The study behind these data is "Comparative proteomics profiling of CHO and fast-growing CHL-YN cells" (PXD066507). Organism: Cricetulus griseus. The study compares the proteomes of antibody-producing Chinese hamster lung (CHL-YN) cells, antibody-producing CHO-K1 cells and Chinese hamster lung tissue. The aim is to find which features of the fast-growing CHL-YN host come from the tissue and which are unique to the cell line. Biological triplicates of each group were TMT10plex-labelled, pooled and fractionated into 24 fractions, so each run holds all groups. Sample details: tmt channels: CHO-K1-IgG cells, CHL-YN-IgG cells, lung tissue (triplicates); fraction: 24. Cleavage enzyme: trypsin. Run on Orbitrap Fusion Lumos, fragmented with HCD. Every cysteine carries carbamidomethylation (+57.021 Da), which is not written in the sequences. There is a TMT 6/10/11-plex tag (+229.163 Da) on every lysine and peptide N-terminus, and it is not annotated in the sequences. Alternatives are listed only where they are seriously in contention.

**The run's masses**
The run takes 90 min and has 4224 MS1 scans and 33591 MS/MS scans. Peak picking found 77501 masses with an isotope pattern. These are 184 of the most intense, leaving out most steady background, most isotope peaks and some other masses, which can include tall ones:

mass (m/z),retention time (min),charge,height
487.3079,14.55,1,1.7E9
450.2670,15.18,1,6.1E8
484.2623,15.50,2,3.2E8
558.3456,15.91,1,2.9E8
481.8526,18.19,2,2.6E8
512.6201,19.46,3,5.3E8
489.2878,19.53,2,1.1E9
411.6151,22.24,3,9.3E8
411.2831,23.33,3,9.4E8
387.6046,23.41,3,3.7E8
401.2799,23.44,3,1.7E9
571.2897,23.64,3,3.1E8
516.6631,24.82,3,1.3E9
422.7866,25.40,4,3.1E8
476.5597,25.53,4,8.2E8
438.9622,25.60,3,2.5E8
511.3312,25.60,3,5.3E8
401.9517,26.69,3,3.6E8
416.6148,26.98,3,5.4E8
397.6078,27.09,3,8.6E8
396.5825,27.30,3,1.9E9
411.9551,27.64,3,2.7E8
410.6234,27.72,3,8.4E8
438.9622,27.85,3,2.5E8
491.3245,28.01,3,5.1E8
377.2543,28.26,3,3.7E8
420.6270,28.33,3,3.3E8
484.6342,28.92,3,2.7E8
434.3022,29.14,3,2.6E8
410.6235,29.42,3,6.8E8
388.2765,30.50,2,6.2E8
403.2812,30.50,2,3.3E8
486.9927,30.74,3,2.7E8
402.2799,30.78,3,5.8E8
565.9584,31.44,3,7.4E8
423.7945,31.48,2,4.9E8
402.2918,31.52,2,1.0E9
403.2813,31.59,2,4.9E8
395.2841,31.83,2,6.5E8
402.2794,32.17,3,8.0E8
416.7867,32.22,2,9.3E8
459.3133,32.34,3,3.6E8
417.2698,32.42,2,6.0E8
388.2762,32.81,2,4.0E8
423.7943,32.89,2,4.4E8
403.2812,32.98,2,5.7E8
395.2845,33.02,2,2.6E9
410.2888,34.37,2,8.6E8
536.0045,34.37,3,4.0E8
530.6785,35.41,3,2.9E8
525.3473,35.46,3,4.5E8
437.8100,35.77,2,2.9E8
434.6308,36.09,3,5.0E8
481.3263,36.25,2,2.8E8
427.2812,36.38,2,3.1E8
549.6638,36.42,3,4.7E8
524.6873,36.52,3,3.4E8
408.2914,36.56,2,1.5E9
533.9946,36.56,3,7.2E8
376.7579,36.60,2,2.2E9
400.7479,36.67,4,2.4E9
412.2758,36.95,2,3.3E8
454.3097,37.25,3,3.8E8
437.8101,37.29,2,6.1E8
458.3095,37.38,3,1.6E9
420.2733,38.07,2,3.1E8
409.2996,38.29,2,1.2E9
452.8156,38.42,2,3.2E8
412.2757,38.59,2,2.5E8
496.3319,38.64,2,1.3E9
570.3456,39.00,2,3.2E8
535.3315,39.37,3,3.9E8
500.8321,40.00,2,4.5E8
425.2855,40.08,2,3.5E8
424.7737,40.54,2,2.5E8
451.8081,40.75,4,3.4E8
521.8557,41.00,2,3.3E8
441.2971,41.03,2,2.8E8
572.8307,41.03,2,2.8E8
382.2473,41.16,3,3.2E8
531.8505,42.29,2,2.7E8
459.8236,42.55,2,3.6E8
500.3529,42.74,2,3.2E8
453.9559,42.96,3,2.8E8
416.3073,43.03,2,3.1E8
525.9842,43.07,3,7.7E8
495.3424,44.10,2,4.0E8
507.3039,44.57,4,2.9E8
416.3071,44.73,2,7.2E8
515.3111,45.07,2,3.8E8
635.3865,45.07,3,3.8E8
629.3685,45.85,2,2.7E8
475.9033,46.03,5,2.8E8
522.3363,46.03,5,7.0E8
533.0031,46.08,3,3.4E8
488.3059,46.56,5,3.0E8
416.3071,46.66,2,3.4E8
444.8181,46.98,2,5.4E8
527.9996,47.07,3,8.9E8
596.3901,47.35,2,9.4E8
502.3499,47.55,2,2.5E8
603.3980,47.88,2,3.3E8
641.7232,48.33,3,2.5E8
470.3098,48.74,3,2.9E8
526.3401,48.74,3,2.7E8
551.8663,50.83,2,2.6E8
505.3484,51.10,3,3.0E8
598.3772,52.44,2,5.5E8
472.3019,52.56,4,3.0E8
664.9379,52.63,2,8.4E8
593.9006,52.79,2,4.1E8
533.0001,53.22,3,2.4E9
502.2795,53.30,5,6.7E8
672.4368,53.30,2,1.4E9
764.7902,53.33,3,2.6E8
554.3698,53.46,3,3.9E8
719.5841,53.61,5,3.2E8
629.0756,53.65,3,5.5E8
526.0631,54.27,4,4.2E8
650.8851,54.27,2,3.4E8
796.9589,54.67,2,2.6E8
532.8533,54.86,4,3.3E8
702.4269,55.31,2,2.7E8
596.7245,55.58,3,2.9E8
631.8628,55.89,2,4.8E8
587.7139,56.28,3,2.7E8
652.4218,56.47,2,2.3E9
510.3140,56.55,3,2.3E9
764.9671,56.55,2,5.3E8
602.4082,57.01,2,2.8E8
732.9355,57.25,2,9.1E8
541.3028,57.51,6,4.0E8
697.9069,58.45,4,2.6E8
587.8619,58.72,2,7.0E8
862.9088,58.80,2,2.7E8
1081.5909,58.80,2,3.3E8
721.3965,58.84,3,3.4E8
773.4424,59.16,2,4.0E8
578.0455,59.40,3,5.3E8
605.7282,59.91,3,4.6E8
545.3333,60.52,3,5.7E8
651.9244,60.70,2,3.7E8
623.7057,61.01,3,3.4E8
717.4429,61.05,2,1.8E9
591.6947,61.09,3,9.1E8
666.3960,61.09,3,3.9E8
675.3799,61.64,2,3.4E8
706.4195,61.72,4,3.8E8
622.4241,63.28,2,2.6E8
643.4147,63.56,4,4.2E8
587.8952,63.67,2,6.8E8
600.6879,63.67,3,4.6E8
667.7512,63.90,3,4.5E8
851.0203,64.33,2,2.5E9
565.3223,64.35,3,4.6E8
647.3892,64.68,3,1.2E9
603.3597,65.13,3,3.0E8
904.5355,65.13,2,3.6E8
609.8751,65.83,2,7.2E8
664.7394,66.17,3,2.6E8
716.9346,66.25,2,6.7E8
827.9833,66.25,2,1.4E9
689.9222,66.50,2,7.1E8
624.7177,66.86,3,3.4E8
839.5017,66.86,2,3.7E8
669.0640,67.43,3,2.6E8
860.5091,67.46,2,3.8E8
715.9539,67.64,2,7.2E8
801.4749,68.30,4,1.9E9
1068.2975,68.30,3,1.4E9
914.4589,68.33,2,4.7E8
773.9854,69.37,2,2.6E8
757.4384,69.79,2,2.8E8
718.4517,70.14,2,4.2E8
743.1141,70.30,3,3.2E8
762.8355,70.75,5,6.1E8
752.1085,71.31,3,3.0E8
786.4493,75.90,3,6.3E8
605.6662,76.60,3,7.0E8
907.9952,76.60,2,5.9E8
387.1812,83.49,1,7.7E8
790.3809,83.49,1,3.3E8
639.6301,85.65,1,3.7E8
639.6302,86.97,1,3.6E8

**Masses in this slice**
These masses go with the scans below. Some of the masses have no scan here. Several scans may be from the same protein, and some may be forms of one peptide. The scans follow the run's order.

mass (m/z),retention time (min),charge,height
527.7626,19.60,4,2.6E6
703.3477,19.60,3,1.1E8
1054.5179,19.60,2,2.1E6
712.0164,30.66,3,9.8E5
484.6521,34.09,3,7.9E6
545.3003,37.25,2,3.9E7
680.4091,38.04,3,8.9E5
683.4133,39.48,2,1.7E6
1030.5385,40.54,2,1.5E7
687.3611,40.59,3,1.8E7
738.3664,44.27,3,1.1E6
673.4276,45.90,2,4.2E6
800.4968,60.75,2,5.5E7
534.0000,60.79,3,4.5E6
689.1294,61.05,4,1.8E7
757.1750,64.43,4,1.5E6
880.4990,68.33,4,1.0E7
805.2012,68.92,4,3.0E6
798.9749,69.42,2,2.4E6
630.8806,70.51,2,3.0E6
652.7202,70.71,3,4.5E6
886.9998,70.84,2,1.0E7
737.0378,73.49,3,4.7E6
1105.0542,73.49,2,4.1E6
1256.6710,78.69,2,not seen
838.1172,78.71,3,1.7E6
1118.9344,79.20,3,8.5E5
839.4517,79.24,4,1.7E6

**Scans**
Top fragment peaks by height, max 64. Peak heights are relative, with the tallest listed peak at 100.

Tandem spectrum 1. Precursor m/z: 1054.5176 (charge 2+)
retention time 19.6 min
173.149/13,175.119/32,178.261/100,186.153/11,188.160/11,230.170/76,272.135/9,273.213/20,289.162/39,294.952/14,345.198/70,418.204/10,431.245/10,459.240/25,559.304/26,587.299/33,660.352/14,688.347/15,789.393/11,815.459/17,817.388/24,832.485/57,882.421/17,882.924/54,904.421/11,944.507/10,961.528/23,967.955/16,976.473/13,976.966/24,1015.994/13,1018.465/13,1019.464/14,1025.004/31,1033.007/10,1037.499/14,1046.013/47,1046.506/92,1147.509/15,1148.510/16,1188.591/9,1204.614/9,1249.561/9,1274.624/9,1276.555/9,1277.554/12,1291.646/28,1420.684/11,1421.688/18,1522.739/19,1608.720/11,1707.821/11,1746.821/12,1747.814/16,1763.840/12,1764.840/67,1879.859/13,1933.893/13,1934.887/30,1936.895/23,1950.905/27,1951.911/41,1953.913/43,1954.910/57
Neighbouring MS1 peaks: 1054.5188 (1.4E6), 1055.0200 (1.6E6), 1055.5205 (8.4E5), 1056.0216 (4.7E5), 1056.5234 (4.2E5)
Sequences that fit:
* DGGQTESNEEGKENR, confident
Peak labels: y1 at 175.119 | tag ion at 230.170 | y2-NH3 at 272.135 | y2 at 289.162 | b1 at 345.198 | y3 at 418.204 | a3 at 431.245 | b3 at 459.240 | a4 at 559.304 | b4 at 587.299 | a5 at 660.352 | b5 at 688.347 | a6 at 789.393 | y5-NH3 at 815.459 | b6 at 817.388 | y5 at 832.485 | y14 2+ at 882.421 | b7 at 904.421 | y6-NH3 at 944.507 | y6 at 961.528 | b8 at 1018.465 | b8 M+1 at 1019.464 | p-NH3 2+ at 1046.013 | p-NH3 2+ M+1 at 1046.506 | b9 at 1147.509 | b9 M+1 at 1148.510 | y8 at 1204.614 | y9-NH3 at 1274.624 | b10 at 1276.555 | b10 M+1 at 1277.554 | y9 at 1291.646 | y10 at 1420.684 | y10 M+1 at 1421.688 | y14-NH3 at 1746.821 | y14-NH3 M+1 at 1747.814 | y14 at 1763.840

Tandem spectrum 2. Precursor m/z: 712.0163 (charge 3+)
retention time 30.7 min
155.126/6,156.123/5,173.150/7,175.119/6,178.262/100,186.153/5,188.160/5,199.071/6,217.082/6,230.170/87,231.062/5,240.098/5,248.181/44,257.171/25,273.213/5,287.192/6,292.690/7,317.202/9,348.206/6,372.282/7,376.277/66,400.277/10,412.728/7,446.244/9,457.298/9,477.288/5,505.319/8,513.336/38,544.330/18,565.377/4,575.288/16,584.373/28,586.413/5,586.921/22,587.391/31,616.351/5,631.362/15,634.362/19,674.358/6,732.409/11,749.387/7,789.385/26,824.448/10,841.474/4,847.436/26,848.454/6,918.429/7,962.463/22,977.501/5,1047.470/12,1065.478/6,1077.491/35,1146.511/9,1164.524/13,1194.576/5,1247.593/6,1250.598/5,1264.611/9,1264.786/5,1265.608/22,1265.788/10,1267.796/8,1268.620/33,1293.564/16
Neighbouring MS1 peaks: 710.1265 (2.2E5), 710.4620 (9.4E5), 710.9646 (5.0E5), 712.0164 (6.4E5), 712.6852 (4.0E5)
Sequences that fit:
* GLGSSTDDDSEQEAHK, confident
Peak labels: tag ion at 230.170 | y2 2+ at 257.171 | b1 at 287.192 | y3 2+ at 292.690 | y4-H2O 2+ at 348.206 | a2 at 372.282 | y1 at 376.277 | b2 at 400.277 | y5-NH3 2+ at 412.728 | b3 at 457.298 | y2 at 513.336 | b4 at 544.330 | y3 at 584.373 | b5 at 631.362 | b6 at 732.409 | y5-NH3 at 824.448 | y5 at 841.474 | b7 at 847.436 | b8 at 962.463 | b9 at 1077.491 | b10-H2O at 1146.511 | b10 at 1164.524 | b11 at 1293.564

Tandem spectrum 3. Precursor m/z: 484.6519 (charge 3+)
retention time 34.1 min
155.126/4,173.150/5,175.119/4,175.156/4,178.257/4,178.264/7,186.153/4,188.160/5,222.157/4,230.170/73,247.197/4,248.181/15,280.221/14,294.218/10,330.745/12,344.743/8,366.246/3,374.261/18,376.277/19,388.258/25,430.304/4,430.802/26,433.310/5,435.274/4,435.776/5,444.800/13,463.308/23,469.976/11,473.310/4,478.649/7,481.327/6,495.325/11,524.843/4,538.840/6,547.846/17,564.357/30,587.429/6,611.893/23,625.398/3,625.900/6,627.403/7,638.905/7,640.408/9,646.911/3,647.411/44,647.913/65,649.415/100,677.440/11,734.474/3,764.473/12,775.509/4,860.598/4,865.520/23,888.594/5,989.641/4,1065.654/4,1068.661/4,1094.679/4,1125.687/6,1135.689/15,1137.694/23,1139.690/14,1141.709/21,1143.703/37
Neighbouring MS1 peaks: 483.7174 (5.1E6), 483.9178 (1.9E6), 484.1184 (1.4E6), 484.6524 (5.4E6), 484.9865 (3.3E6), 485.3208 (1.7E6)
Sequences that fit:
* KTSLTSK, confident
Peak labels: tag ion at 230.170 | b1 2+ at 294.218 | b2 2+ at 344.743 | y1 at 376.277 | b3 2+ at 388.258 | b4 2+ at 444.800 | y2 at 463.308 | p-H2O 3+ at 478.649 | b5 2+ at 495.325 | b6 2+ at 538.840 | y3 at 564.357 | b1 at 587.429 | y4 at 677.440 | y5 at 764.473 | b3 at 775.509 | a4 at 860.598 | y6 at 865.520 | b4 at 888.594 | b5 at 989.641

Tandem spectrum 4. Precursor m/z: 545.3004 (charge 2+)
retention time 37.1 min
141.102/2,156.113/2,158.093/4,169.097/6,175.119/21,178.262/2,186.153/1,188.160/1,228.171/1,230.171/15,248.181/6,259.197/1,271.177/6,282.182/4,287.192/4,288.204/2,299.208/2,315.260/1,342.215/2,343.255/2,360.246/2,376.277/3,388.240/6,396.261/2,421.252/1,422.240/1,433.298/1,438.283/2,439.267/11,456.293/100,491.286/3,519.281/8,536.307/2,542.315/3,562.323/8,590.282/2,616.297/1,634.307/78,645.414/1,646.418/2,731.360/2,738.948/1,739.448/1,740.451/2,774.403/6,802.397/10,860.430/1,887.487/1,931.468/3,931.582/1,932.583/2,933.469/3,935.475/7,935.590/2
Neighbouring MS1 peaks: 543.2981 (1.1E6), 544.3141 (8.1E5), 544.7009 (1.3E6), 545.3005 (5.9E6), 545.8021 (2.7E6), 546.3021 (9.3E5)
Sequences that fit:
* GTMDPALR, confident
Peak labels: internal-PA-CO at 141.102 | y1-NH3 at 158.093 | internal-PA at 169.097 | y1 at 175.119 | tag ion at 230.171 | a1 at 259.197 | y2-NH3 at 271.177 | internal-PAL at 282.182 | b1 at 287.192 | y2 at 288.204 | y3-NH3 at 342.215 | a2 at 360.246 | b2 at 388.240 | y4-H2O at 438.283 | y4-NH3 at 439.267 | y4 at 456.293 | a3 at 491.286 | b3 at 519.281 | b4-H2O at 616.297 | b4 at 634.307 | b5 at 731.360 | a6 at 774.403 | b6 at 802.397

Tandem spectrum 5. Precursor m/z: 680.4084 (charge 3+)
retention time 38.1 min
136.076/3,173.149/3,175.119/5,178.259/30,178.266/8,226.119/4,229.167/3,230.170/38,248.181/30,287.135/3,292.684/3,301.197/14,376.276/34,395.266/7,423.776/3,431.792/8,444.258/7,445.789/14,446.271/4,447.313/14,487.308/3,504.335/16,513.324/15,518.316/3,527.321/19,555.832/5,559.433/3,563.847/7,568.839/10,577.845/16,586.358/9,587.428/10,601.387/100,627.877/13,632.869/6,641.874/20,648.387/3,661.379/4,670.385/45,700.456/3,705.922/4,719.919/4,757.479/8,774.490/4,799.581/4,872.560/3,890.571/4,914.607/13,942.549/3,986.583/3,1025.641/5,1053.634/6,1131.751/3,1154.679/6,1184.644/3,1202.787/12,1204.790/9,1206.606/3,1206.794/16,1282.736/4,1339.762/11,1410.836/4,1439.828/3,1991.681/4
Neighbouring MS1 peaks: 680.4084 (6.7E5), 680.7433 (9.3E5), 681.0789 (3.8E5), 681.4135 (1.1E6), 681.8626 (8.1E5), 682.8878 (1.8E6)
Sequences that fit:
* KTTTYTQGVPQK, confident
Peak labels: immonium Y at 136.076 | internal-PQ at 226.119 | tag ion at 230.170 | internal-TQG at 287.135 | y3-NH3 2+ at 292.684 | y3 2+ at 301.197 | y1 at 376.276 | b3 2+ at 395.266 | b4 2+ at 445.789 | y2-NH3 at 487.308 | y2 at 504.335 | b5-H2O 2+ at 518.316 | b5 2+ at 527.321 | a1 at 559.433 | b6-H2O 2+ at 568.839 | b6 2+ at 577.845 | b1 at 587.428 | y3 at 601.387 | b7-H2O 2+ at 632.869 | b7 2+ at 641.874 | b8-H2O 2+ at 661.379 | b8 2+ at 670.385 | y4 at 700.456 | b9 2+ at 719.919 | y5 at 757.479 | b4-H2O at 872.560 | b4 at 890.571 | y7 at 986.583 | a5 at 1025.641 | b5 at 1053.634 | b6 at 1154.679 | b7 at 1282.736 | b8 at 1339.762

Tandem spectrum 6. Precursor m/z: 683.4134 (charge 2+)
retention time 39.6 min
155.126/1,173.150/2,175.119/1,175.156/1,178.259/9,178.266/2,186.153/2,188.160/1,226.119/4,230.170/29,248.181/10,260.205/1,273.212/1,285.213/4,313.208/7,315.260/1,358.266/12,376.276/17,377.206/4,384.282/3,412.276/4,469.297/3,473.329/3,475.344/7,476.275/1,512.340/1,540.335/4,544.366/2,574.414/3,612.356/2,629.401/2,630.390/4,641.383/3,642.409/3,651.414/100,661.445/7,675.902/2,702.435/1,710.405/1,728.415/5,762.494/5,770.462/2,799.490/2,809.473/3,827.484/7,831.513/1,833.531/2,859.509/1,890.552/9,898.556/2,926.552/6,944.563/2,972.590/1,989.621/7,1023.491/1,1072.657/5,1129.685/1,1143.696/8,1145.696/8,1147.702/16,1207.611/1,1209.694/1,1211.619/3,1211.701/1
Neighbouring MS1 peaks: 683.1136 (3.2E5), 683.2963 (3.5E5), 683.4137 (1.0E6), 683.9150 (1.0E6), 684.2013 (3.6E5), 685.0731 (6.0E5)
Sequences that fit:
* M[Oxidation]VGATSVVK, confident
Peak labels: tag ion at 230.170 | y1-H2O at 358.266 | y1 at 376.276 | b1 at 377.206 | b2-CH4SO at 412.276 | b3-CH4SO at 469.297 | y2 at 475.344 | b2 at 476.275 | b4-CH4SO at 540.335 | y3 at 574.414 | b5-CH4SO at 641.383 | p-CH4SO 2+ at 651.414 | y4 at 661.445 | b6-CH4SO at 728.415 | y5 at 762.494 | b7-CH4SO at 827.484 | y6 at 833.531 | y7 at 890.552 | b8-CH4SO at 926.552 | y8-NH3 at 972.590 | y8 at 989.621

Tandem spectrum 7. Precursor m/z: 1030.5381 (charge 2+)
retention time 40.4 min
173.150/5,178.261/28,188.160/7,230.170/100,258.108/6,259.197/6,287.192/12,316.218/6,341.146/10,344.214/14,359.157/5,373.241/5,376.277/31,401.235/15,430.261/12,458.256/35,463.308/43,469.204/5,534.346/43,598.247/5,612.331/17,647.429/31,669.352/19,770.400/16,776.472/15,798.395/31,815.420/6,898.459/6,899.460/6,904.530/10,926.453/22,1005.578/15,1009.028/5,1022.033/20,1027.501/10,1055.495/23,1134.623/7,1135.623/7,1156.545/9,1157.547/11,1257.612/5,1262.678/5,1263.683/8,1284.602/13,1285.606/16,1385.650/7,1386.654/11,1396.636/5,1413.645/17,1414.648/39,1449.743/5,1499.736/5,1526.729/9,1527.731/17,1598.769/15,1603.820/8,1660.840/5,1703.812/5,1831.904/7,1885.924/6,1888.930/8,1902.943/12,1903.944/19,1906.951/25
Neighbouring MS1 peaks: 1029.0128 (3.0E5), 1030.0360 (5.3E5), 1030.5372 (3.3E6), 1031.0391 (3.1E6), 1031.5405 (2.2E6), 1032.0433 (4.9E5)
Sequences that fit:
* GGGGPGGEQETQELASK, confident
Peak labels: tag ion at 230.170 | internal-EQ at 258.108 | a1 at 259.197 | b1 at 287.192 | a2 at 316.218 | internal-PGGE at 341.146 | b2 at 344.214 | internal-QET at 359.157 | a3 at 373.241 | y1 at 376.277 | b3 at 401.235 | a4 at 430.261 | b4 at 458.256 | y2 at 463.308 | internal-PGGEQ at 469.204 | y3 at 534.346 | internal-PGGEQE at 598.247 | b6 at 612.331 | y4 at 647.429 | b7 at 669.352 | a8 at 770.400 | y5 at 776.472 | b8 at 798.395 | a9 at 898.459 | a9 M+1 at 899.460 | y6 at 904.530 | b9 at 926.453 | y7 at 1005.578 | p-NH3 2+ at 1022.033 | a10 at 1027.501 | b10 at 1055.495 | y8 at 1134.623 | y8 M+1 at 1135.623 | b11 at 1156.545 | b11 M+1 at 1157.547 | y9 at 1262.678 | y9 M+1 at 1263.683 | b12 at 1284.602 | b12 M+1 at 1285.606 | a13 at 1385.650 | a13 M+1 at 1386.654 | b13 at 1413.645 | b14 at 1526.729

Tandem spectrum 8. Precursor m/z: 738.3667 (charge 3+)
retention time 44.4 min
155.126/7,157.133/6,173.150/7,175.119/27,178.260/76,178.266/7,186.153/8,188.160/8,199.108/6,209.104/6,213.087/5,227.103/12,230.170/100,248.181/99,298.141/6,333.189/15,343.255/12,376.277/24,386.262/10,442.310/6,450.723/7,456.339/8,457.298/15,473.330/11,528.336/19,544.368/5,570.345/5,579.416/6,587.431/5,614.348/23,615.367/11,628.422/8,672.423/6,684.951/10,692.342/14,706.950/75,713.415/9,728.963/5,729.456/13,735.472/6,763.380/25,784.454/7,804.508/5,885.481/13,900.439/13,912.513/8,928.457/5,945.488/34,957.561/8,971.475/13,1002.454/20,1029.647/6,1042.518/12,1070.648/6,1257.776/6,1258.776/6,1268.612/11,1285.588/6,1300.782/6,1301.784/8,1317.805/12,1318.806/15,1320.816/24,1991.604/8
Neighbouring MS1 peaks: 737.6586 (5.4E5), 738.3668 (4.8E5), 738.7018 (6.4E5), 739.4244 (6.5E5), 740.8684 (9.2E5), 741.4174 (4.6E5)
Sequences that fit:
* GVAASTNDPEAAHAMLDSAR, confident
Peak labels: y1 at 175.119 | tag ion at 230.170 | internal-PEA at 298.141 | y3 at 333.189 | b2 at 386.262 | y8 2+ at 450.723 | b3 at 457.298 | b4 at 528.336 | b5 at 615.367 | y6 at 692.342 | y7 at 763.380 | y8 at 900.439 | b8-NH3 at 928.457 | b8 at 945.488 | y9 at 971.475 | y12 at 1268.612

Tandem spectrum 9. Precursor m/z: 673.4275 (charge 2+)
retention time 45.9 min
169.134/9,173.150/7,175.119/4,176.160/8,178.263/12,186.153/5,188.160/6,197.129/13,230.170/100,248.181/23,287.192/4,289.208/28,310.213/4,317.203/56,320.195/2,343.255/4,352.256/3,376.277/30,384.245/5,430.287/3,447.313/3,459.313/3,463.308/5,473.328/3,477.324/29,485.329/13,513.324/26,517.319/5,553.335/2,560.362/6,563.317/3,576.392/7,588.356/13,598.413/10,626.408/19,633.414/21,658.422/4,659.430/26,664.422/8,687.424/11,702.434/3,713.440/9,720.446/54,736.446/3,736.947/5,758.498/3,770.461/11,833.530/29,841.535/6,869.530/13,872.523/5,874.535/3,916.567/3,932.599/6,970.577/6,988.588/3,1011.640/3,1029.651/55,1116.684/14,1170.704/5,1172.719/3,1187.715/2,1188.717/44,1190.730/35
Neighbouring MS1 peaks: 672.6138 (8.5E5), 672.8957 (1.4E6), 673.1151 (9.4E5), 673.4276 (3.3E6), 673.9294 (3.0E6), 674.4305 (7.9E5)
Sequences that fit:
* SPVISGVTK, confident
Peak labels: internal-PV-CO at 169.134 | internal-PV at 197.129 | tag ion at 230.170 | a1 at 289.208 | internal-PVI at 310.213 | b1 at 317.203 | y1 at 376.277 | y2-H2O at 459.313 | y2 at 477.324 | a3 at 485.329 | b3 at 513.324 | internal-PVISGV at 553.335 | y3 at 576.392 | a4 at 598.413 | b4 at 626.408 | y4 at 633.414 | p-H2O 2+ at 664.422 | y5-H2O at 702.434 | b5 at 713.440 | y5 at 720.446 | b6 at 770.461 | y6 at 833.530 | a7 at 841.535 | b7 at 869.530 | y7 at 932.599 | b8 at 970.577 | y8-H2O at 1011.640 | y8 at 1029.651

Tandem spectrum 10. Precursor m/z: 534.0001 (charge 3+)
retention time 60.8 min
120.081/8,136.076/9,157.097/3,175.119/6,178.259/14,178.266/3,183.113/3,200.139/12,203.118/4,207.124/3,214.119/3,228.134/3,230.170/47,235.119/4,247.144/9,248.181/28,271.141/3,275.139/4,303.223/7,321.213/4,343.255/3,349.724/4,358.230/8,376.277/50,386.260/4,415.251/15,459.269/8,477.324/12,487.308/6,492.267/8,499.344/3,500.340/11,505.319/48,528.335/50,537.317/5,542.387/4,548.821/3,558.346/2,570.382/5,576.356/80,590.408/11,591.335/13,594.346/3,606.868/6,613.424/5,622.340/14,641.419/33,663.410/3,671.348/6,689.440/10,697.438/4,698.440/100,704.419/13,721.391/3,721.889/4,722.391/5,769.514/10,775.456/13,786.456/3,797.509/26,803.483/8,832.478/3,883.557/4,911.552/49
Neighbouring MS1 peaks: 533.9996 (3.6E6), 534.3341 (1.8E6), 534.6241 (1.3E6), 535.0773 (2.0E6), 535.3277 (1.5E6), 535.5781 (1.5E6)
Sequences that fit:
* QGLLGVNIAEK, confident
Peak labels: internal-GV at 157.097 | internal-NI-CO at 200.139 | internal-VN at 214.119 | internal-NI at 228.134 | tag ion at 230.170 | internal-GVN at 271.141 | b1 at 358.230 | y1 at 376.277 | b2 at 415.251 | y2-H2O at 487.308 | a3 at 500.340 | y2 at 505.319 | b3 at 528.335 | y3-H2O at 558.346 | y3 at 576.356 | a4 at 613.424 | b4 at 641.419 | y4 at 689.440 | b5 at 698.440 | a6 at 769.514 | y5-NH3 at 786.456 | b6 at 797.509 | y5 at 803.483 | a7 at 883.557 | b7 at 911.552

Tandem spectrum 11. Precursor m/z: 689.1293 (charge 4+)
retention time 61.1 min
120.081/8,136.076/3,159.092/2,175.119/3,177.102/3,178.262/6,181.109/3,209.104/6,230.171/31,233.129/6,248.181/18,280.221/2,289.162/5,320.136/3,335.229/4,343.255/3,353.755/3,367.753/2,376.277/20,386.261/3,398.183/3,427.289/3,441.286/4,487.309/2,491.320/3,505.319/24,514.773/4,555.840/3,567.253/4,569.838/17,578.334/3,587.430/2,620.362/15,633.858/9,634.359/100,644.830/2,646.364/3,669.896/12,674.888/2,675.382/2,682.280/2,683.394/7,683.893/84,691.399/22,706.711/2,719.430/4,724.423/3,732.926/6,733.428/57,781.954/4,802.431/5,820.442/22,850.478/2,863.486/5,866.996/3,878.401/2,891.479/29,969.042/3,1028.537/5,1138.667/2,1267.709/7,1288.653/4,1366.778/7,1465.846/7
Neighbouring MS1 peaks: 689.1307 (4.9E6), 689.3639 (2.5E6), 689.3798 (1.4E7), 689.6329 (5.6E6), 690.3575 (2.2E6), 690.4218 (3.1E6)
Sequences that fit:
* KFFQEEVVPYHAEWEK, confident
Peak labels: immonium F at 120.081 | immonium Y at 136.076 | immonium W at 159.092 | internal-HA-CO at 181.109 | internal-HA at 209.104 | tag ion at 230.171 | b2 2+ at 367.753 | y1 at 376.277 | internal-PYH at 398.183 | b3 2+ at 441.286 | y2-H2O at 487.309 | y2 at 505.319 | y6 2+ at 514.773 | b5 2+ at 569.838 | b1 at 587.430 | b6 2+ at 634.359 | y8 2+ at 644.830 | b7-H2O 2+ at 674.888 | b7-NH3 2+ at 675.382 | b7 2+ at 683.893 | y3 at 691.399 | b8-H2O 2+ at 724.423 | b8 2+ at 733.428 | b9 2+ at 781.954 | y4-H2O at 802.431 | y4 at 820.442 | b10 2+ at 863.486 | y5 at 891.479 | y6 at 1028.537 | b5 at 1138.667 | b6 at 1267.709 | y8 at 1288.653 | b7 at 1366.778 | b8 at 1465.846

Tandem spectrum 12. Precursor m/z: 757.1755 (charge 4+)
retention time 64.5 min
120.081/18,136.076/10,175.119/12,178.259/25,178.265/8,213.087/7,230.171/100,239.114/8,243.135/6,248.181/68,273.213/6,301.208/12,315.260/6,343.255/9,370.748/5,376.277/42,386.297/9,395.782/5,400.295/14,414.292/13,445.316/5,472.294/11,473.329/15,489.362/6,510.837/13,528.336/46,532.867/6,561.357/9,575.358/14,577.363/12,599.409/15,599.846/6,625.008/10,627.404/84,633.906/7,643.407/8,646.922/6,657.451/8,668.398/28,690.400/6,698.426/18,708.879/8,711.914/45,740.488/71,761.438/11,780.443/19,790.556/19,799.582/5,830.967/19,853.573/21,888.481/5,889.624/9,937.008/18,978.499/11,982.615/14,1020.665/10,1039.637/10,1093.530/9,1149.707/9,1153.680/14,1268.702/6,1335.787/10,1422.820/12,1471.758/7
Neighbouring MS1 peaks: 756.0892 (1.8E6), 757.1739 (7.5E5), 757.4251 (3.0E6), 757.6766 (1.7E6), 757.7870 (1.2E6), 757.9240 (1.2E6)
Sequences that fit:
* AINVLLEGNPDTHSWEMVGKK, confident
Peak labels: internal-PD at 213.087 | tag ion at 230.171 | internal-TH at 239.114 | internal-LE at 243.135 | a1 at 273.213 | b1 at 301.208 | y1 at 376.277 | a2 at 386.297 | y3 2+ at 395.782 | b2 at 414.292 | y4 2+ at 445.316 | y5 2+ at 510.837 | b3 at 528.336 | y6 2+ at 575.358 | a4 at 599.409 | y12 3+ at 625.008 | b4 at 627.404 | y7 2+ at 668.398 | y8 2+ at 711.914 | b5 at 740.488 | y9 2+ at 780.443 | y3 at 790.556 | y10 2+ at 830.967 | b6 at 853.573 | y11 2+ at 888.481 | y4 at 889.624 | y12 2+ at 937.008 | b7 at 982.615 | y5 at 1020.665 | b8 at 1039.637 | y6 at 1149.707 | b9 at 1153.680 | y7 at 1335.787 | y8 at 1422.820

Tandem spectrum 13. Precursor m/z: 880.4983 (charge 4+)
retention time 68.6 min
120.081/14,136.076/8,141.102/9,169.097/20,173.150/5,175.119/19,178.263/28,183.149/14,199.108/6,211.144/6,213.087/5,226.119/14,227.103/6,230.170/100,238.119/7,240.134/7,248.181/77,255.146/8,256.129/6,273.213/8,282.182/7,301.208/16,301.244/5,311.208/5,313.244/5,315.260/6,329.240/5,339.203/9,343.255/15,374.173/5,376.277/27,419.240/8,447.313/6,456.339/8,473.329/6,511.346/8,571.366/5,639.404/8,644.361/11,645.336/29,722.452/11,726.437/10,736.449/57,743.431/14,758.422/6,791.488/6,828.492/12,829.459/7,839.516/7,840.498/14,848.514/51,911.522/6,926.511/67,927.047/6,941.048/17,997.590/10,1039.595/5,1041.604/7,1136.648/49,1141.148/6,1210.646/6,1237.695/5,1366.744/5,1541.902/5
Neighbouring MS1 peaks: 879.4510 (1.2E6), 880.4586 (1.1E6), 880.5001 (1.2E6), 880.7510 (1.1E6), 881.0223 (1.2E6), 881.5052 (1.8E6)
Sequences that fit:
* APLQSLTSSKPSPQLSAETPIPALPEFPR isolated at M+1, confident
Peak labels: immonium F at 120.081 | internal-PA-CO at 141.102 | internal-PA at 169.097 | y1 at 175.119 | internal-PL-CO at 183.149 | internal-TP at 199.108 | internal-PL at 211.144 | internal-PQ at 226.119 | internal-PE at 227.103 | tag ion at 230.170 | y2-NH3 at 255.146 | a1 at 273.213 | internal-IPA at 282.182 | b1 at 301.208 | internal-PLQ at 339.203 | internal-PEF at 374.173 | y3 at 419.240 | b3 at 511.346 | b4 at 639.404 | y5 at 645.336 | b5 at 726.437 | b10 2+ at 736.449 | y6 at 758.422 | b12 2+ at 828.492 | y7 at 829.459 | b6 at 839.516 | y8 at 926.511 | b14 2+ at 941.048 | b15 2+ at 997.590 | y9 at 1039.595 | y10 at 1136.648 | b18 2+ at 1141.148 | y11 at 1237.695 | y12 at 1366.744

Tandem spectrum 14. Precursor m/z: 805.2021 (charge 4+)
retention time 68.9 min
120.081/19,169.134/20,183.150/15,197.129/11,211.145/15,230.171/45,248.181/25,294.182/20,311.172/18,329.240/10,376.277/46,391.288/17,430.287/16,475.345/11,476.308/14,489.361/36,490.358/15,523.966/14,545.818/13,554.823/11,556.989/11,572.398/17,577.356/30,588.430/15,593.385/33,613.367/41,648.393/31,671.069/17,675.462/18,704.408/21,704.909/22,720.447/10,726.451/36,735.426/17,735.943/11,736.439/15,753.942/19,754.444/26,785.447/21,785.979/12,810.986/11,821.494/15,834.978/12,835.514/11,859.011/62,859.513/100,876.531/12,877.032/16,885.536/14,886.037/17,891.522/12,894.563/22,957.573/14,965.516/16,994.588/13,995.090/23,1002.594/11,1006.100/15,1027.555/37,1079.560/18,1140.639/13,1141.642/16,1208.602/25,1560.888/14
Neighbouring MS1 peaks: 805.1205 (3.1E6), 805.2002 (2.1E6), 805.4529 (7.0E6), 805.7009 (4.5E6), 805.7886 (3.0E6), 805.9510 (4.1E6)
Sequences that fit:
* SLFASTENEPPVPLVGNWRPPQPVK, confident
Peak labels: immonium F at 120.081 | tag ion at 230.171 | internal-PPV at 294.182 | y1 at 376.277 | b2 at 430.287 | y2 at 475.345 | y3 at 572.398 | b3 at 577.356 | b4 at 648.393 | y10 2+ at 704.408 | y10 2+ M+1 at 704.909 | b5 at 735.426 | y11 2+ at 753.942 | y11 2+ M+1 at 754.444 | y13 2+ at 859.011 | y13 2+ M+1 at 859.513 | y6 at 894.563 | b7 at 965.516 | b8 at 1079.560 | b9 at 1208.602

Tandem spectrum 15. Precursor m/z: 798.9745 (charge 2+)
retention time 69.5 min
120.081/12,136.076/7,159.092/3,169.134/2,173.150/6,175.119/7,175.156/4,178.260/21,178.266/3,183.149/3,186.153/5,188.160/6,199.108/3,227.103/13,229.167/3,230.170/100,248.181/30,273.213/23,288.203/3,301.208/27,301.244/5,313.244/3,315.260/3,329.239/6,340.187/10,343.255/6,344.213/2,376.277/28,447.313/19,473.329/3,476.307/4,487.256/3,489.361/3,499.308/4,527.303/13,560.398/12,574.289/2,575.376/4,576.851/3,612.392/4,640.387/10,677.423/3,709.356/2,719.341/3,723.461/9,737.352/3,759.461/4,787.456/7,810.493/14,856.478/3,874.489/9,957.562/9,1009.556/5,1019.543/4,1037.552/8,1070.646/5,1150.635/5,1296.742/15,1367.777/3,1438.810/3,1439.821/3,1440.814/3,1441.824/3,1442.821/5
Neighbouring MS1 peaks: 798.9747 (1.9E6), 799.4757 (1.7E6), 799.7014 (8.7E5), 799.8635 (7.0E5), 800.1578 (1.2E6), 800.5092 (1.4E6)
Sequences that fit:
* APELFSYIAK, confident
Peak labels: immonium F at 120.081 | immonium Y at 136.076 | internal-PE-CO at 199.108 | internal-PE at 227.103 | tag ion at 230.170 | a1 at 273.213 | b1 at 301.208 | internal-PEL at 340.187 | y1 at 376.277 | y2 at 447.313 | internal-PELF at 487.256 | a3 at 499.308 | b3 at 527.303 | y3 at 560.398 | internal-PELFS at 574.289 | a4 at 612.392 | b4 at 640.387 | y4 at 723.461 | internal-PELFSY at 737.352 | a5 at 759.461 | b5 at 787.456 | y5 at 810.493 | b6-H2O at 856.478 | b6 at 874.489 | y6 at 957.562 | a7 at 1009.556 | b7-H2O at 1019.543 | b7 at 1037.552 | y7 at 1070.646 | b8 at 1150.635 | y9 at 1296.742

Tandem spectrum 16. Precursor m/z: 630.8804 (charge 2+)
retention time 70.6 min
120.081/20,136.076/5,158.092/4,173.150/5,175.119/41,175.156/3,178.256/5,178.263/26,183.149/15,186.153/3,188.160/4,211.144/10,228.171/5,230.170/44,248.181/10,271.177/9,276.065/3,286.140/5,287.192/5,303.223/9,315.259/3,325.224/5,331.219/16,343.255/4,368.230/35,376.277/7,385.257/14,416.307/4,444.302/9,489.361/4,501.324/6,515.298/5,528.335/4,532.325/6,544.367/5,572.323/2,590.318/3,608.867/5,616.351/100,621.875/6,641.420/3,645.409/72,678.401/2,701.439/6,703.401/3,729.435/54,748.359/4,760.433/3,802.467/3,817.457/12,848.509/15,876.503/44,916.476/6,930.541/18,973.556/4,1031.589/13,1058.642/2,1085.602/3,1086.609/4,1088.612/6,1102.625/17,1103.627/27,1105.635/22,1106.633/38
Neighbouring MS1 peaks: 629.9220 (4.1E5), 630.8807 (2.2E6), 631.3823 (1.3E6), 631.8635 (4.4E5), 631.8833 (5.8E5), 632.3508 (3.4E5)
Sequences that fit:
* TLGDLFPLR, confident
Peak labels: immonium F at 120.081 | y1-NH3 at 158.092 | y1 at 175.119 | internal-PL-CO at 183.149 | internal-PL at 211.144 | tag ion at 230.170 | y2-NH3 at 271.177 | internal-LGD at 286.140 | a1 at 303.223 | b1 at 331.219 | y3-NH3 at 368.230 | y3 at 385.257 | a2 at 416.307 | b2 at 444.302 | b3 at 501.324 | y4-NH3 at 515.298 | y4 at 532.325 | b4 at 616.351 | p-H2O 2+ at 621.875 | y5 at 645.409 | a5 at 701.439 | b5 at 729.435 | y6 at 760.433 | y7 at 817.457 | a6 at 848.509 | b6 at 876.503 | y8 at 930.541 | b7 at 973.556

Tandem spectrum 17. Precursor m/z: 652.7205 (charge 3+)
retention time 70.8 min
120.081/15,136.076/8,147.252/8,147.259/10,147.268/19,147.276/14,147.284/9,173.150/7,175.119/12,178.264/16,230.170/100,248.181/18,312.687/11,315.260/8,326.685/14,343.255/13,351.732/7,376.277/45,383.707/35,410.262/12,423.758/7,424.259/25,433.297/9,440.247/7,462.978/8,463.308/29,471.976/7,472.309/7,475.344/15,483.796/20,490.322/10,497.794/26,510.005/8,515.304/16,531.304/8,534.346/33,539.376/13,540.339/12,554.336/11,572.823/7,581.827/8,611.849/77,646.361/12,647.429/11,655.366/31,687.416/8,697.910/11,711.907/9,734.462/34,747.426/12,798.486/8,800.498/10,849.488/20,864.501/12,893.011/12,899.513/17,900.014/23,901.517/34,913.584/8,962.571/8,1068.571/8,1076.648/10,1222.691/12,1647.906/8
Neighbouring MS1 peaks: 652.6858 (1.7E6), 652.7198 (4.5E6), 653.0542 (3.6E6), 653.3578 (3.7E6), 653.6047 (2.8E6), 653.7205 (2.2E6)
Sequences that fit:
* MKEFLDSLASK, confident
Peak labels: immonium F at 120.081 | tag ion at 230.170 | y1 at 376.277 | b3 2+ at 424.259 | y2 at 463.308 | b4 2+ at 497.794 | y3 at 534.346 | b5 2+ at 554.336 | b6 2+ at 611.849 | b7-H2O 2+ at 646.361 | y4 at 647.429 | b7 2+ at 655.366 | b8 2+ at 711.907 | y5 at 734.462 | b9 2+ at 747.426 | y6 at 849.488 | y7 at 962.571 | b6 at 1222.691

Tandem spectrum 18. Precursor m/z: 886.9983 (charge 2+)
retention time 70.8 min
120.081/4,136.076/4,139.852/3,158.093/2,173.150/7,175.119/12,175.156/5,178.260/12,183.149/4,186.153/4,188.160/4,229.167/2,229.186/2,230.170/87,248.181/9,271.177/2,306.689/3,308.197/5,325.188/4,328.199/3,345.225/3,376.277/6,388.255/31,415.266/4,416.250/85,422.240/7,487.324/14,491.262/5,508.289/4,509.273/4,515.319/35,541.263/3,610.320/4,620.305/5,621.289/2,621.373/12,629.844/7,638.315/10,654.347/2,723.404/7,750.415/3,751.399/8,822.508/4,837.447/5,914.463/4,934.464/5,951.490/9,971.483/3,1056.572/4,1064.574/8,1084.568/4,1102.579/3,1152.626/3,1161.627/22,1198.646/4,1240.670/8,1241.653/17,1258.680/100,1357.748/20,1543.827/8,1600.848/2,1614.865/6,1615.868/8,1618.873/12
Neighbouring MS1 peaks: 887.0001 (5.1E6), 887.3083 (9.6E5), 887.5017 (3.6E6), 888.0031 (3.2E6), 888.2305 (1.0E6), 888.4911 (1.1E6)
Sequences that fit:
* WVPPLNSELYGLR, confident
Peak labels: immonium Y at 136.076 | y1-NH3 at 158.093 | y1 at 175.119 | tag ion at 230.170 | y2-NH3 at 271.177 | internal-PPL at 308.197 | internal-PLN at 325.188 | y3-NH3 at 328.199 | y3 at 345.225 | a1 at 388.255 | b1 at 416.250 | internal-PPLN at 422.240 | a2 at 487.324 | y4-NH3 at 491.262 | y4 at 508.289 | internal-PPLNS at 509.273 | b2 at 515.319 | internal-PLNSE at 541.263 | y5 at 621.373 | y11 2+ at 629.844 | internal-PPLNSE at 638.315 | internal-PLNSEL at 654.347 | y6 at 750.415 | b5 at 822.508 | y7 at 837.447 | y8-NH3 at 934.464 | y8 at 951.490 | y9 at 1064.574 | b8 at 1152.626 | y10 at 1161.627 | y11-H2O at 1240.670 | y11-NH3 at 1241.653 | y11 at 1258.680 | y12 at 1357.748

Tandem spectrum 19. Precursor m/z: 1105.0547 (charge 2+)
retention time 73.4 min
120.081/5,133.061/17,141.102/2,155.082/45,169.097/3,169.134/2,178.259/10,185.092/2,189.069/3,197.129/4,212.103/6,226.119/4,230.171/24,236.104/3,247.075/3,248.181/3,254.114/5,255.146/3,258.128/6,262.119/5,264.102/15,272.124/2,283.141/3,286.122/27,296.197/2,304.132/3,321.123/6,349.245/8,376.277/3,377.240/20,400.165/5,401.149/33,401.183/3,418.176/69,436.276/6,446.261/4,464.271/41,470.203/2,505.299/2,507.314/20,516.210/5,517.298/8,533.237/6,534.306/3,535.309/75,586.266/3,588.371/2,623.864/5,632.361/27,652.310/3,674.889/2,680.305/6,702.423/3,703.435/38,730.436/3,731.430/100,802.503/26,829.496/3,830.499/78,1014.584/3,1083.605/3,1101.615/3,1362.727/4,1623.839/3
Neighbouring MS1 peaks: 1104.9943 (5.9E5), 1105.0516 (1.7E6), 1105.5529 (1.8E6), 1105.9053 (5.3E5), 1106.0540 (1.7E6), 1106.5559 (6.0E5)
Sequences that fit:
* FSAPVVPSSFNFGGPAPGMN, confident
Peak labels: immonium F at 120.081 | y1 at 133.061 | internal-AP-CO at 141.102 | internal-GP at 155.082 | internal-AP at 169.097 | internal-PV-CO at 169.134 | internal-PS at 185.092 | internal-GM at 189.069 | internal-PV at 197.129 | internal-GGP at 212.103 | internal-GPA at 226.119 | tag ion at 230.171 | y2-NH3 at 247.075 | internal-PSS-H2O at 254.114 | internal-FN at 262.119 | y2 at 264.102 | internal-PSS at 272.124 | internal-GGPA at 283.141 | internal-PGM at 286.122 | internal-PVV at 296.197 | y3 at 321.123 | a1 at 349.245 | b1 at 377.240 | y4-H2O at 400.165 | y4-NH3 at 401.149 | y4 at 418.176 | a2 at 436.276 | b2-H2O at 446.261 | b2 at 464.271 | a3 at 507.314 | b3-H2O at 517.298 | internal-PSSFN at 533.237 | b3 at 535.309 | y6 at 586.266 | b4 at 632.361 | internal-PSSFNF at 680.305 | a5 at 703.435 | b5 at 731.430 | a6 at 802.503 | b6 at 830.499 | b8 at 1014.584 | b9-H2O at 1083.605 | b9 at 1101.615 | b11 at 1362.727 | b14 at 1623.839

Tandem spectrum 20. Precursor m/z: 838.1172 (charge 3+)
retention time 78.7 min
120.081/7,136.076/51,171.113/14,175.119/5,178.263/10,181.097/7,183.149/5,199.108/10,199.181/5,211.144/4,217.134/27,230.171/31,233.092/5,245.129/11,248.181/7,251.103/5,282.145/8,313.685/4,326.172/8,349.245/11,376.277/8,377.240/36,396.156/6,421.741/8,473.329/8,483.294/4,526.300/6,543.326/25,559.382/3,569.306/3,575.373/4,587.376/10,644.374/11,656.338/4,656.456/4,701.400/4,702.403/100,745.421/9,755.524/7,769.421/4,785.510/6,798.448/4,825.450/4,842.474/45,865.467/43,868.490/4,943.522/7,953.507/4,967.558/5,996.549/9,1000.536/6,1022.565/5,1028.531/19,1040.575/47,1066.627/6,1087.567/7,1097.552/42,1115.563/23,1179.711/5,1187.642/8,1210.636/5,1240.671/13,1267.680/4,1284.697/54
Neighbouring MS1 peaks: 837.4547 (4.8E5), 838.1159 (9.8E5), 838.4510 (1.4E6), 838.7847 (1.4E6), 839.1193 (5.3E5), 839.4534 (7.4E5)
Sequences that fit:
* FPLDYYSIPFPTPTTPLTGR, confident
Peak labels: immonium F at 120.081 | immonium Y at 136.076 | internal-PT-CO at 171.113 | y1 at 175.119 | internal-PT-H2O at 181.097 | internal-PL-CO at 183.149 | internal-PT at 199.108 | internal-PL at 211.144 | internal-PF-CO at 217.134 | tag ion at 230.171 | internal-YS-H2O at 233.092 | internal-PF at 245.129 | internal-YS at 251.103 | y6-H2O 2+ at 313.685 | internal-PLD at 326.172 | a1 at 349.245 | b1 at 377.240 | y8 2+ at 421.741 | y5-NH3 at 526.300 | y5 at 543.326 | a3 at 559.382 | b3 at 587.376 | y6 at 644.374 | b4 at 702.403 | y7 at 745.421 | y8-NH3 at 825.450 | y8 at 842.474 | b5 at 865.467 | y9 at 943.522 | a6 at 1000.536 | y10-H2O at 1022.565 | b6 at 1028.531 | y10 at 1040.575 | a7 at 1087.567 | b7-H2O at 1097.552 | b7 at 1115.563 | y11 at 1187.642 | b8-H2O at 1210.636 | y12-NH3 at 1267.680 | y12 at 1284.697

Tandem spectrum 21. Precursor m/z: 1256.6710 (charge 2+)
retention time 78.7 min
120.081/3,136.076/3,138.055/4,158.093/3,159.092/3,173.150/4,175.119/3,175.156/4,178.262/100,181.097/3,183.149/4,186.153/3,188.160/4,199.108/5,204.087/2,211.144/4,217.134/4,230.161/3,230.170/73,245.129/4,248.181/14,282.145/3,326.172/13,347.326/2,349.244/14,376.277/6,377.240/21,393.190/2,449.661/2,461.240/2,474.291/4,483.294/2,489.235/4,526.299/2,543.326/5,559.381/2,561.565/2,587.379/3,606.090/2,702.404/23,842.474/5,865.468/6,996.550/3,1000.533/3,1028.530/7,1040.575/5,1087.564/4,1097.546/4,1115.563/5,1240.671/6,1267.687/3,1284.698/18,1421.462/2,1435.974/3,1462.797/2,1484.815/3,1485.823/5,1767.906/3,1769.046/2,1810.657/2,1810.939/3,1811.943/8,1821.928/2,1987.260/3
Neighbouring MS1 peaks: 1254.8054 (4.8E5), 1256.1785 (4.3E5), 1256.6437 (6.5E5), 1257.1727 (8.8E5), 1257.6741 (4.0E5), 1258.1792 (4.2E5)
The same neutral mass as scan 20, in a different charge state and at about the same time. The peaks in common include scan 20's b5, b6, b7, y1, y5, y8, y10 and y12.
Sequences that fit:
* FPLDYYSIPFPTPTTPLTGR, confident
Peak labels: immonium F at 120.081 | immonium Y at 136.076 | y1-NH3 at 158.093 | y1 at 175.119 | tag ion at 230.170 | internal-PLD at 326.172 | a1 at 349.244 | b1 at 377.240 | internal-YSIP at 461.240 | b2 at 474.291 | internal-PLDY at 489.235 | y5-NH3 at 526.299 | y5 at 543.326 | a3 at 559.381 | b3 at 587.379 | b4 at 702.404 | y8 at 842.474 | b5 at 865.468 | a6 at 1000.533 | b6 at 1028.530 | y10 at 1040.575 | a7 at 1087.564 | b7-H2O at 1097.546 | b7 at 1115.563 | y12 at 1284.698 | y14 at 1484.815 | y14 M+1 at 1485.823 | y16 at 1810.939

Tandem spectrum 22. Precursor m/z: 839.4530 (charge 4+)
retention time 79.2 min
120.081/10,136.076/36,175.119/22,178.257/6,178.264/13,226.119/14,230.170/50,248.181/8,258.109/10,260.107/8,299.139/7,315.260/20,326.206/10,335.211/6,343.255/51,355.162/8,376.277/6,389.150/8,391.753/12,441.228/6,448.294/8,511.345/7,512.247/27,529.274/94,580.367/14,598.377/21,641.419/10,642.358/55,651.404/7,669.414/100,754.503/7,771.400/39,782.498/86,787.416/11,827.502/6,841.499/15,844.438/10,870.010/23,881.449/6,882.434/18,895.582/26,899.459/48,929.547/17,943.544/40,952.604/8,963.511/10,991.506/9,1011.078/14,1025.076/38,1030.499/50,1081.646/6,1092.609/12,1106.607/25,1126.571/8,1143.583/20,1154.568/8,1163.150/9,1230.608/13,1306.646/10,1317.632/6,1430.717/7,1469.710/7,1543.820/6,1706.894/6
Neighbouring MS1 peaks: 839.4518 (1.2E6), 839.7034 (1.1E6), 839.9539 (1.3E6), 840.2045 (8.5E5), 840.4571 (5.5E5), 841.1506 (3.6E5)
Sequences that fit:
* LPASALLGEENKGFYYLMQELPQER, confident
Peak labels: immonium F at 120.081 | immonium Y at 136.076 | y1 at 175.119 | internal-PQ at 226.119 | tag ion at 230.170 | internal-QE at 258.109 | internal-MQ at 260.107 | a1 at 315.260 | b1 at 343.255 | internal-PQE at 355.162 | internal-MQE at 389.150 | y7-H2O 2+ at 441.228 | b3 at 511.345 | y4-NH3 at 512.247 | y4 at 529.274 | b4-H2O at 580.367 | b4 at 598.377 | a5 at 641.419 | y5 at 642.358 | b5-H2O at 651.404 | b5 at 669.414 | a6 at 754.503 | y6 at 771.400 | b6 at 782.498 | b12 2+ at 841.499 | b13 2+ at 870.010 | y7-H2O at 881.449 | y7-NH3 at 882.434 | b7 at 895.582 | y7 at 899.459 | b14 2+ at 943.544 | b8 at 952.604 | b15 2+ at 1025.076 | y8 at 1030.499 | b9 at 1081.646 | b16 2+ at 1106.607 | y9 at 1143.583 | b17 2+ at 1163.150 | y18 2+ at 1230.608 | y10 at 1306.646 | y11 at 1469.710

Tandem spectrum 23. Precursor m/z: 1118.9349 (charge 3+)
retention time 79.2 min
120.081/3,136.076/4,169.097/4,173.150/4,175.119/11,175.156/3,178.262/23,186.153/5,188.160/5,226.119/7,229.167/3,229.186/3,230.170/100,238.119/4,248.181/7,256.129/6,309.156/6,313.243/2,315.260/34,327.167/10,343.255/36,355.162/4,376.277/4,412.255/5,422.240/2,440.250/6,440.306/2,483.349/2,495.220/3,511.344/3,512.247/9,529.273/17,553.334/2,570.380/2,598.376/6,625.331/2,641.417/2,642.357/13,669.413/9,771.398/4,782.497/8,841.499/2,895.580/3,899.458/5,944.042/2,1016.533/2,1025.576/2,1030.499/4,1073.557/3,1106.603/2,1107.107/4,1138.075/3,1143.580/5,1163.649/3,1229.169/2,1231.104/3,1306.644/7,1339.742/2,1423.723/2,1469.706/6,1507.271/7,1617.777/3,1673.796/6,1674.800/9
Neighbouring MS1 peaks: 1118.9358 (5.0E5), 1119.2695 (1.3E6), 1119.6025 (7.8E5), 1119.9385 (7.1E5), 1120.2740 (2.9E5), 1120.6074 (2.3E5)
The same neutral mass as scan 22, in a different charge state and at about the same time. The peaks in common include scan 22's y4, y5, y6, y7, y8, y9, y10 and y11.
Sequences that fit:
* LPASALLGEENKGFYYLMQELPQER, confident
Peak labels: immonium F at 120.081 | immonium Y at 136.076 | internal-PA at 169.097 | y1 at 175.119 | internal-PQ at 226.119 | tag ion at 230.170 | internal-PAS-H2O at 238.119 | internal-PAS at 256.129 | a1 at 315.260 | internal-PASA at 327.167 | b1 at 343.255 | internal-PQE at 355.162 | internal-PASAL at 440.250 | b2 at 440.306 | a3 at 483.349 | b3 at 511.344 | y4-NH3 at 512.247 | y4 at 529.273 | internal-PASALL at 553.334 | a4 at 570.380 | b4 at 598.376 | y5-NH3 at 625.331 | a5 at 641.417 | y5 at 642.357 | b5 at 669.413 | y6 at 771.398 | b6 at 782.497 | b12 2+ at 841.499 | b7 at 895.580 | y7 at 899.458 | y8 at 1030.499 | b16 2+ at 1106.603 | b16 2+ M+1 at 1107.107 | y9 at 1143.580 | y10 at 1306.644 | y11 at 1469.706 | y13 at 1673.796 | y13 M+1 at 1674.800

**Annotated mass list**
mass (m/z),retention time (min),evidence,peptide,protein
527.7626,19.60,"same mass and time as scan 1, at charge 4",DGGQTESNEEGKENR,Ubap2l
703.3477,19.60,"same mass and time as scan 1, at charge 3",DGGQTESNEEGKENR,Ubap2l
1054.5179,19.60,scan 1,DGGQTESNEEGKENR,Ubap2l
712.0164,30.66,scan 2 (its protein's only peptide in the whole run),GLGSSTDDDSEQEAHK,Arhgap23 (rests on one peptide)
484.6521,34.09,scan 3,KTSLTSK,Ubap2l
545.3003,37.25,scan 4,GTMDPALR,Ipo7
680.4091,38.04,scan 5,KTTTYTQGVPQK,Junction plakoglobin (G3HLU9)
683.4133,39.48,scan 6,M[Oxidation]VGATSVVK,Qrich1
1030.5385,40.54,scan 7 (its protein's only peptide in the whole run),GGGGPGGEQETQELASK,Purine rich element binding protein B (A0A8C2L9N9) (rests on one peptide)
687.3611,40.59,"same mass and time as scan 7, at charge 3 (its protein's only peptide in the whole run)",GGGGPGGEQETQELASK,Purine rich element binding protein B (A0A8C2L9N9) (rests on one peptide)
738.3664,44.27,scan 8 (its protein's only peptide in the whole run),GVAASTNDPEAAHAMLDSAR,Tln2 (rests on one peptide)
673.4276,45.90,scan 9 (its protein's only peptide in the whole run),SPVISGVTK,Tubulin polymerization-promoting protein (G3IGX3) (rests on one peptide)
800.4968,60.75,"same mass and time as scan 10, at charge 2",QGLLGVNIAEK,Acadl
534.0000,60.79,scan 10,QGLLGVNIAEK,Acadl
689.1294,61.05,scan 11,KFFQEEVVPYHAEWEK,Acadl
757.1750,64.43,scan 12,AINVLLEGNPDTHSWEMVGKK,Ubap2l
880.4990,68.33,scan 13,APLQSLTSSKPSPQLSAETPIPALPEFPR isolated at M+1,Tensin-1 (A0A8C2MKQ4)
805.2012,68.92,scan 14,SLFASTENEPPVPLVGNWRPPQPVK,Carbonic anhydrase (A0A061IFC9)
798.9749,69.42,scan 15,APELFSYIAK,Xrn1
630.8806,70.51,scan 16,TLGDLFPLR,Xrn1
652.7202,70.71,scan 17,MKEFLDSLASK,Qrich1
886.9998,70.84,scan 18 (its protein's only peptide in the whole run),WVPPLNSELYGLR,Ndufa13 (rests on one peptide)
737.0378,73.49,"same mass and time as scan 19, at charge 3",FSAPVVPSSFNFGGPAPGMN,Ipo7
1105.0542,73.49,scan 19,FSAPVVPSSFNFGGPAPGMN,Ipo7
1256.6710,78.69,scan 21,FPLDYYSIPFPTPTTPLTGR,Ubap2l
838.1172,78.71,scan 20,FPLDYYSIPFPTPTTPLTGR,Ubap2l
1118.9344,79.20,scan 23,LPASALLGEENKGFYYLMQELPQER,Acadl
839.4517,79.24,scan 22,LPASALLGEENKGFYYLMQELPQER,Acadl

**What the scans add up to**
- Scans 1, 3, 12, 20 and 21: 4 peptides of Ubiquitin-associated protein 2-like isoform X29 (Ubap2l, A0A9J7JBD5). These scans cover residues 82-102, 110-124, 522-528 and 861-880 of its 1135 residues.
- Scans 4 and 19: 2 peptides of Importin-7 (Ipo7, G3I7Z8). These scans cover residues 12-19 and 1019-1038 of its 1038 residues.
- Scans 6 and 17: 2 peptides of Glutamine-rich 1 (Qrich1, G3IB72). These scans cover residues 27-37 and 362-370 of its 777 residues.
- Scans 10, 11, 22 and 23: 3 peptides of Long-chain specific acyl-CoA dehydrogenase, mitochondrial (Acadl, A0A061IJV6). These scans cover residues 66-81, 96-106 and 268-292 of its 430 residues.
- Scans 15 and 16: 2 peptides of 5'-3' exoribonuclease 1 (Xrn1, G3GSY8). These scans cover residues 848-856 and 994-1003 of its 1726 residues.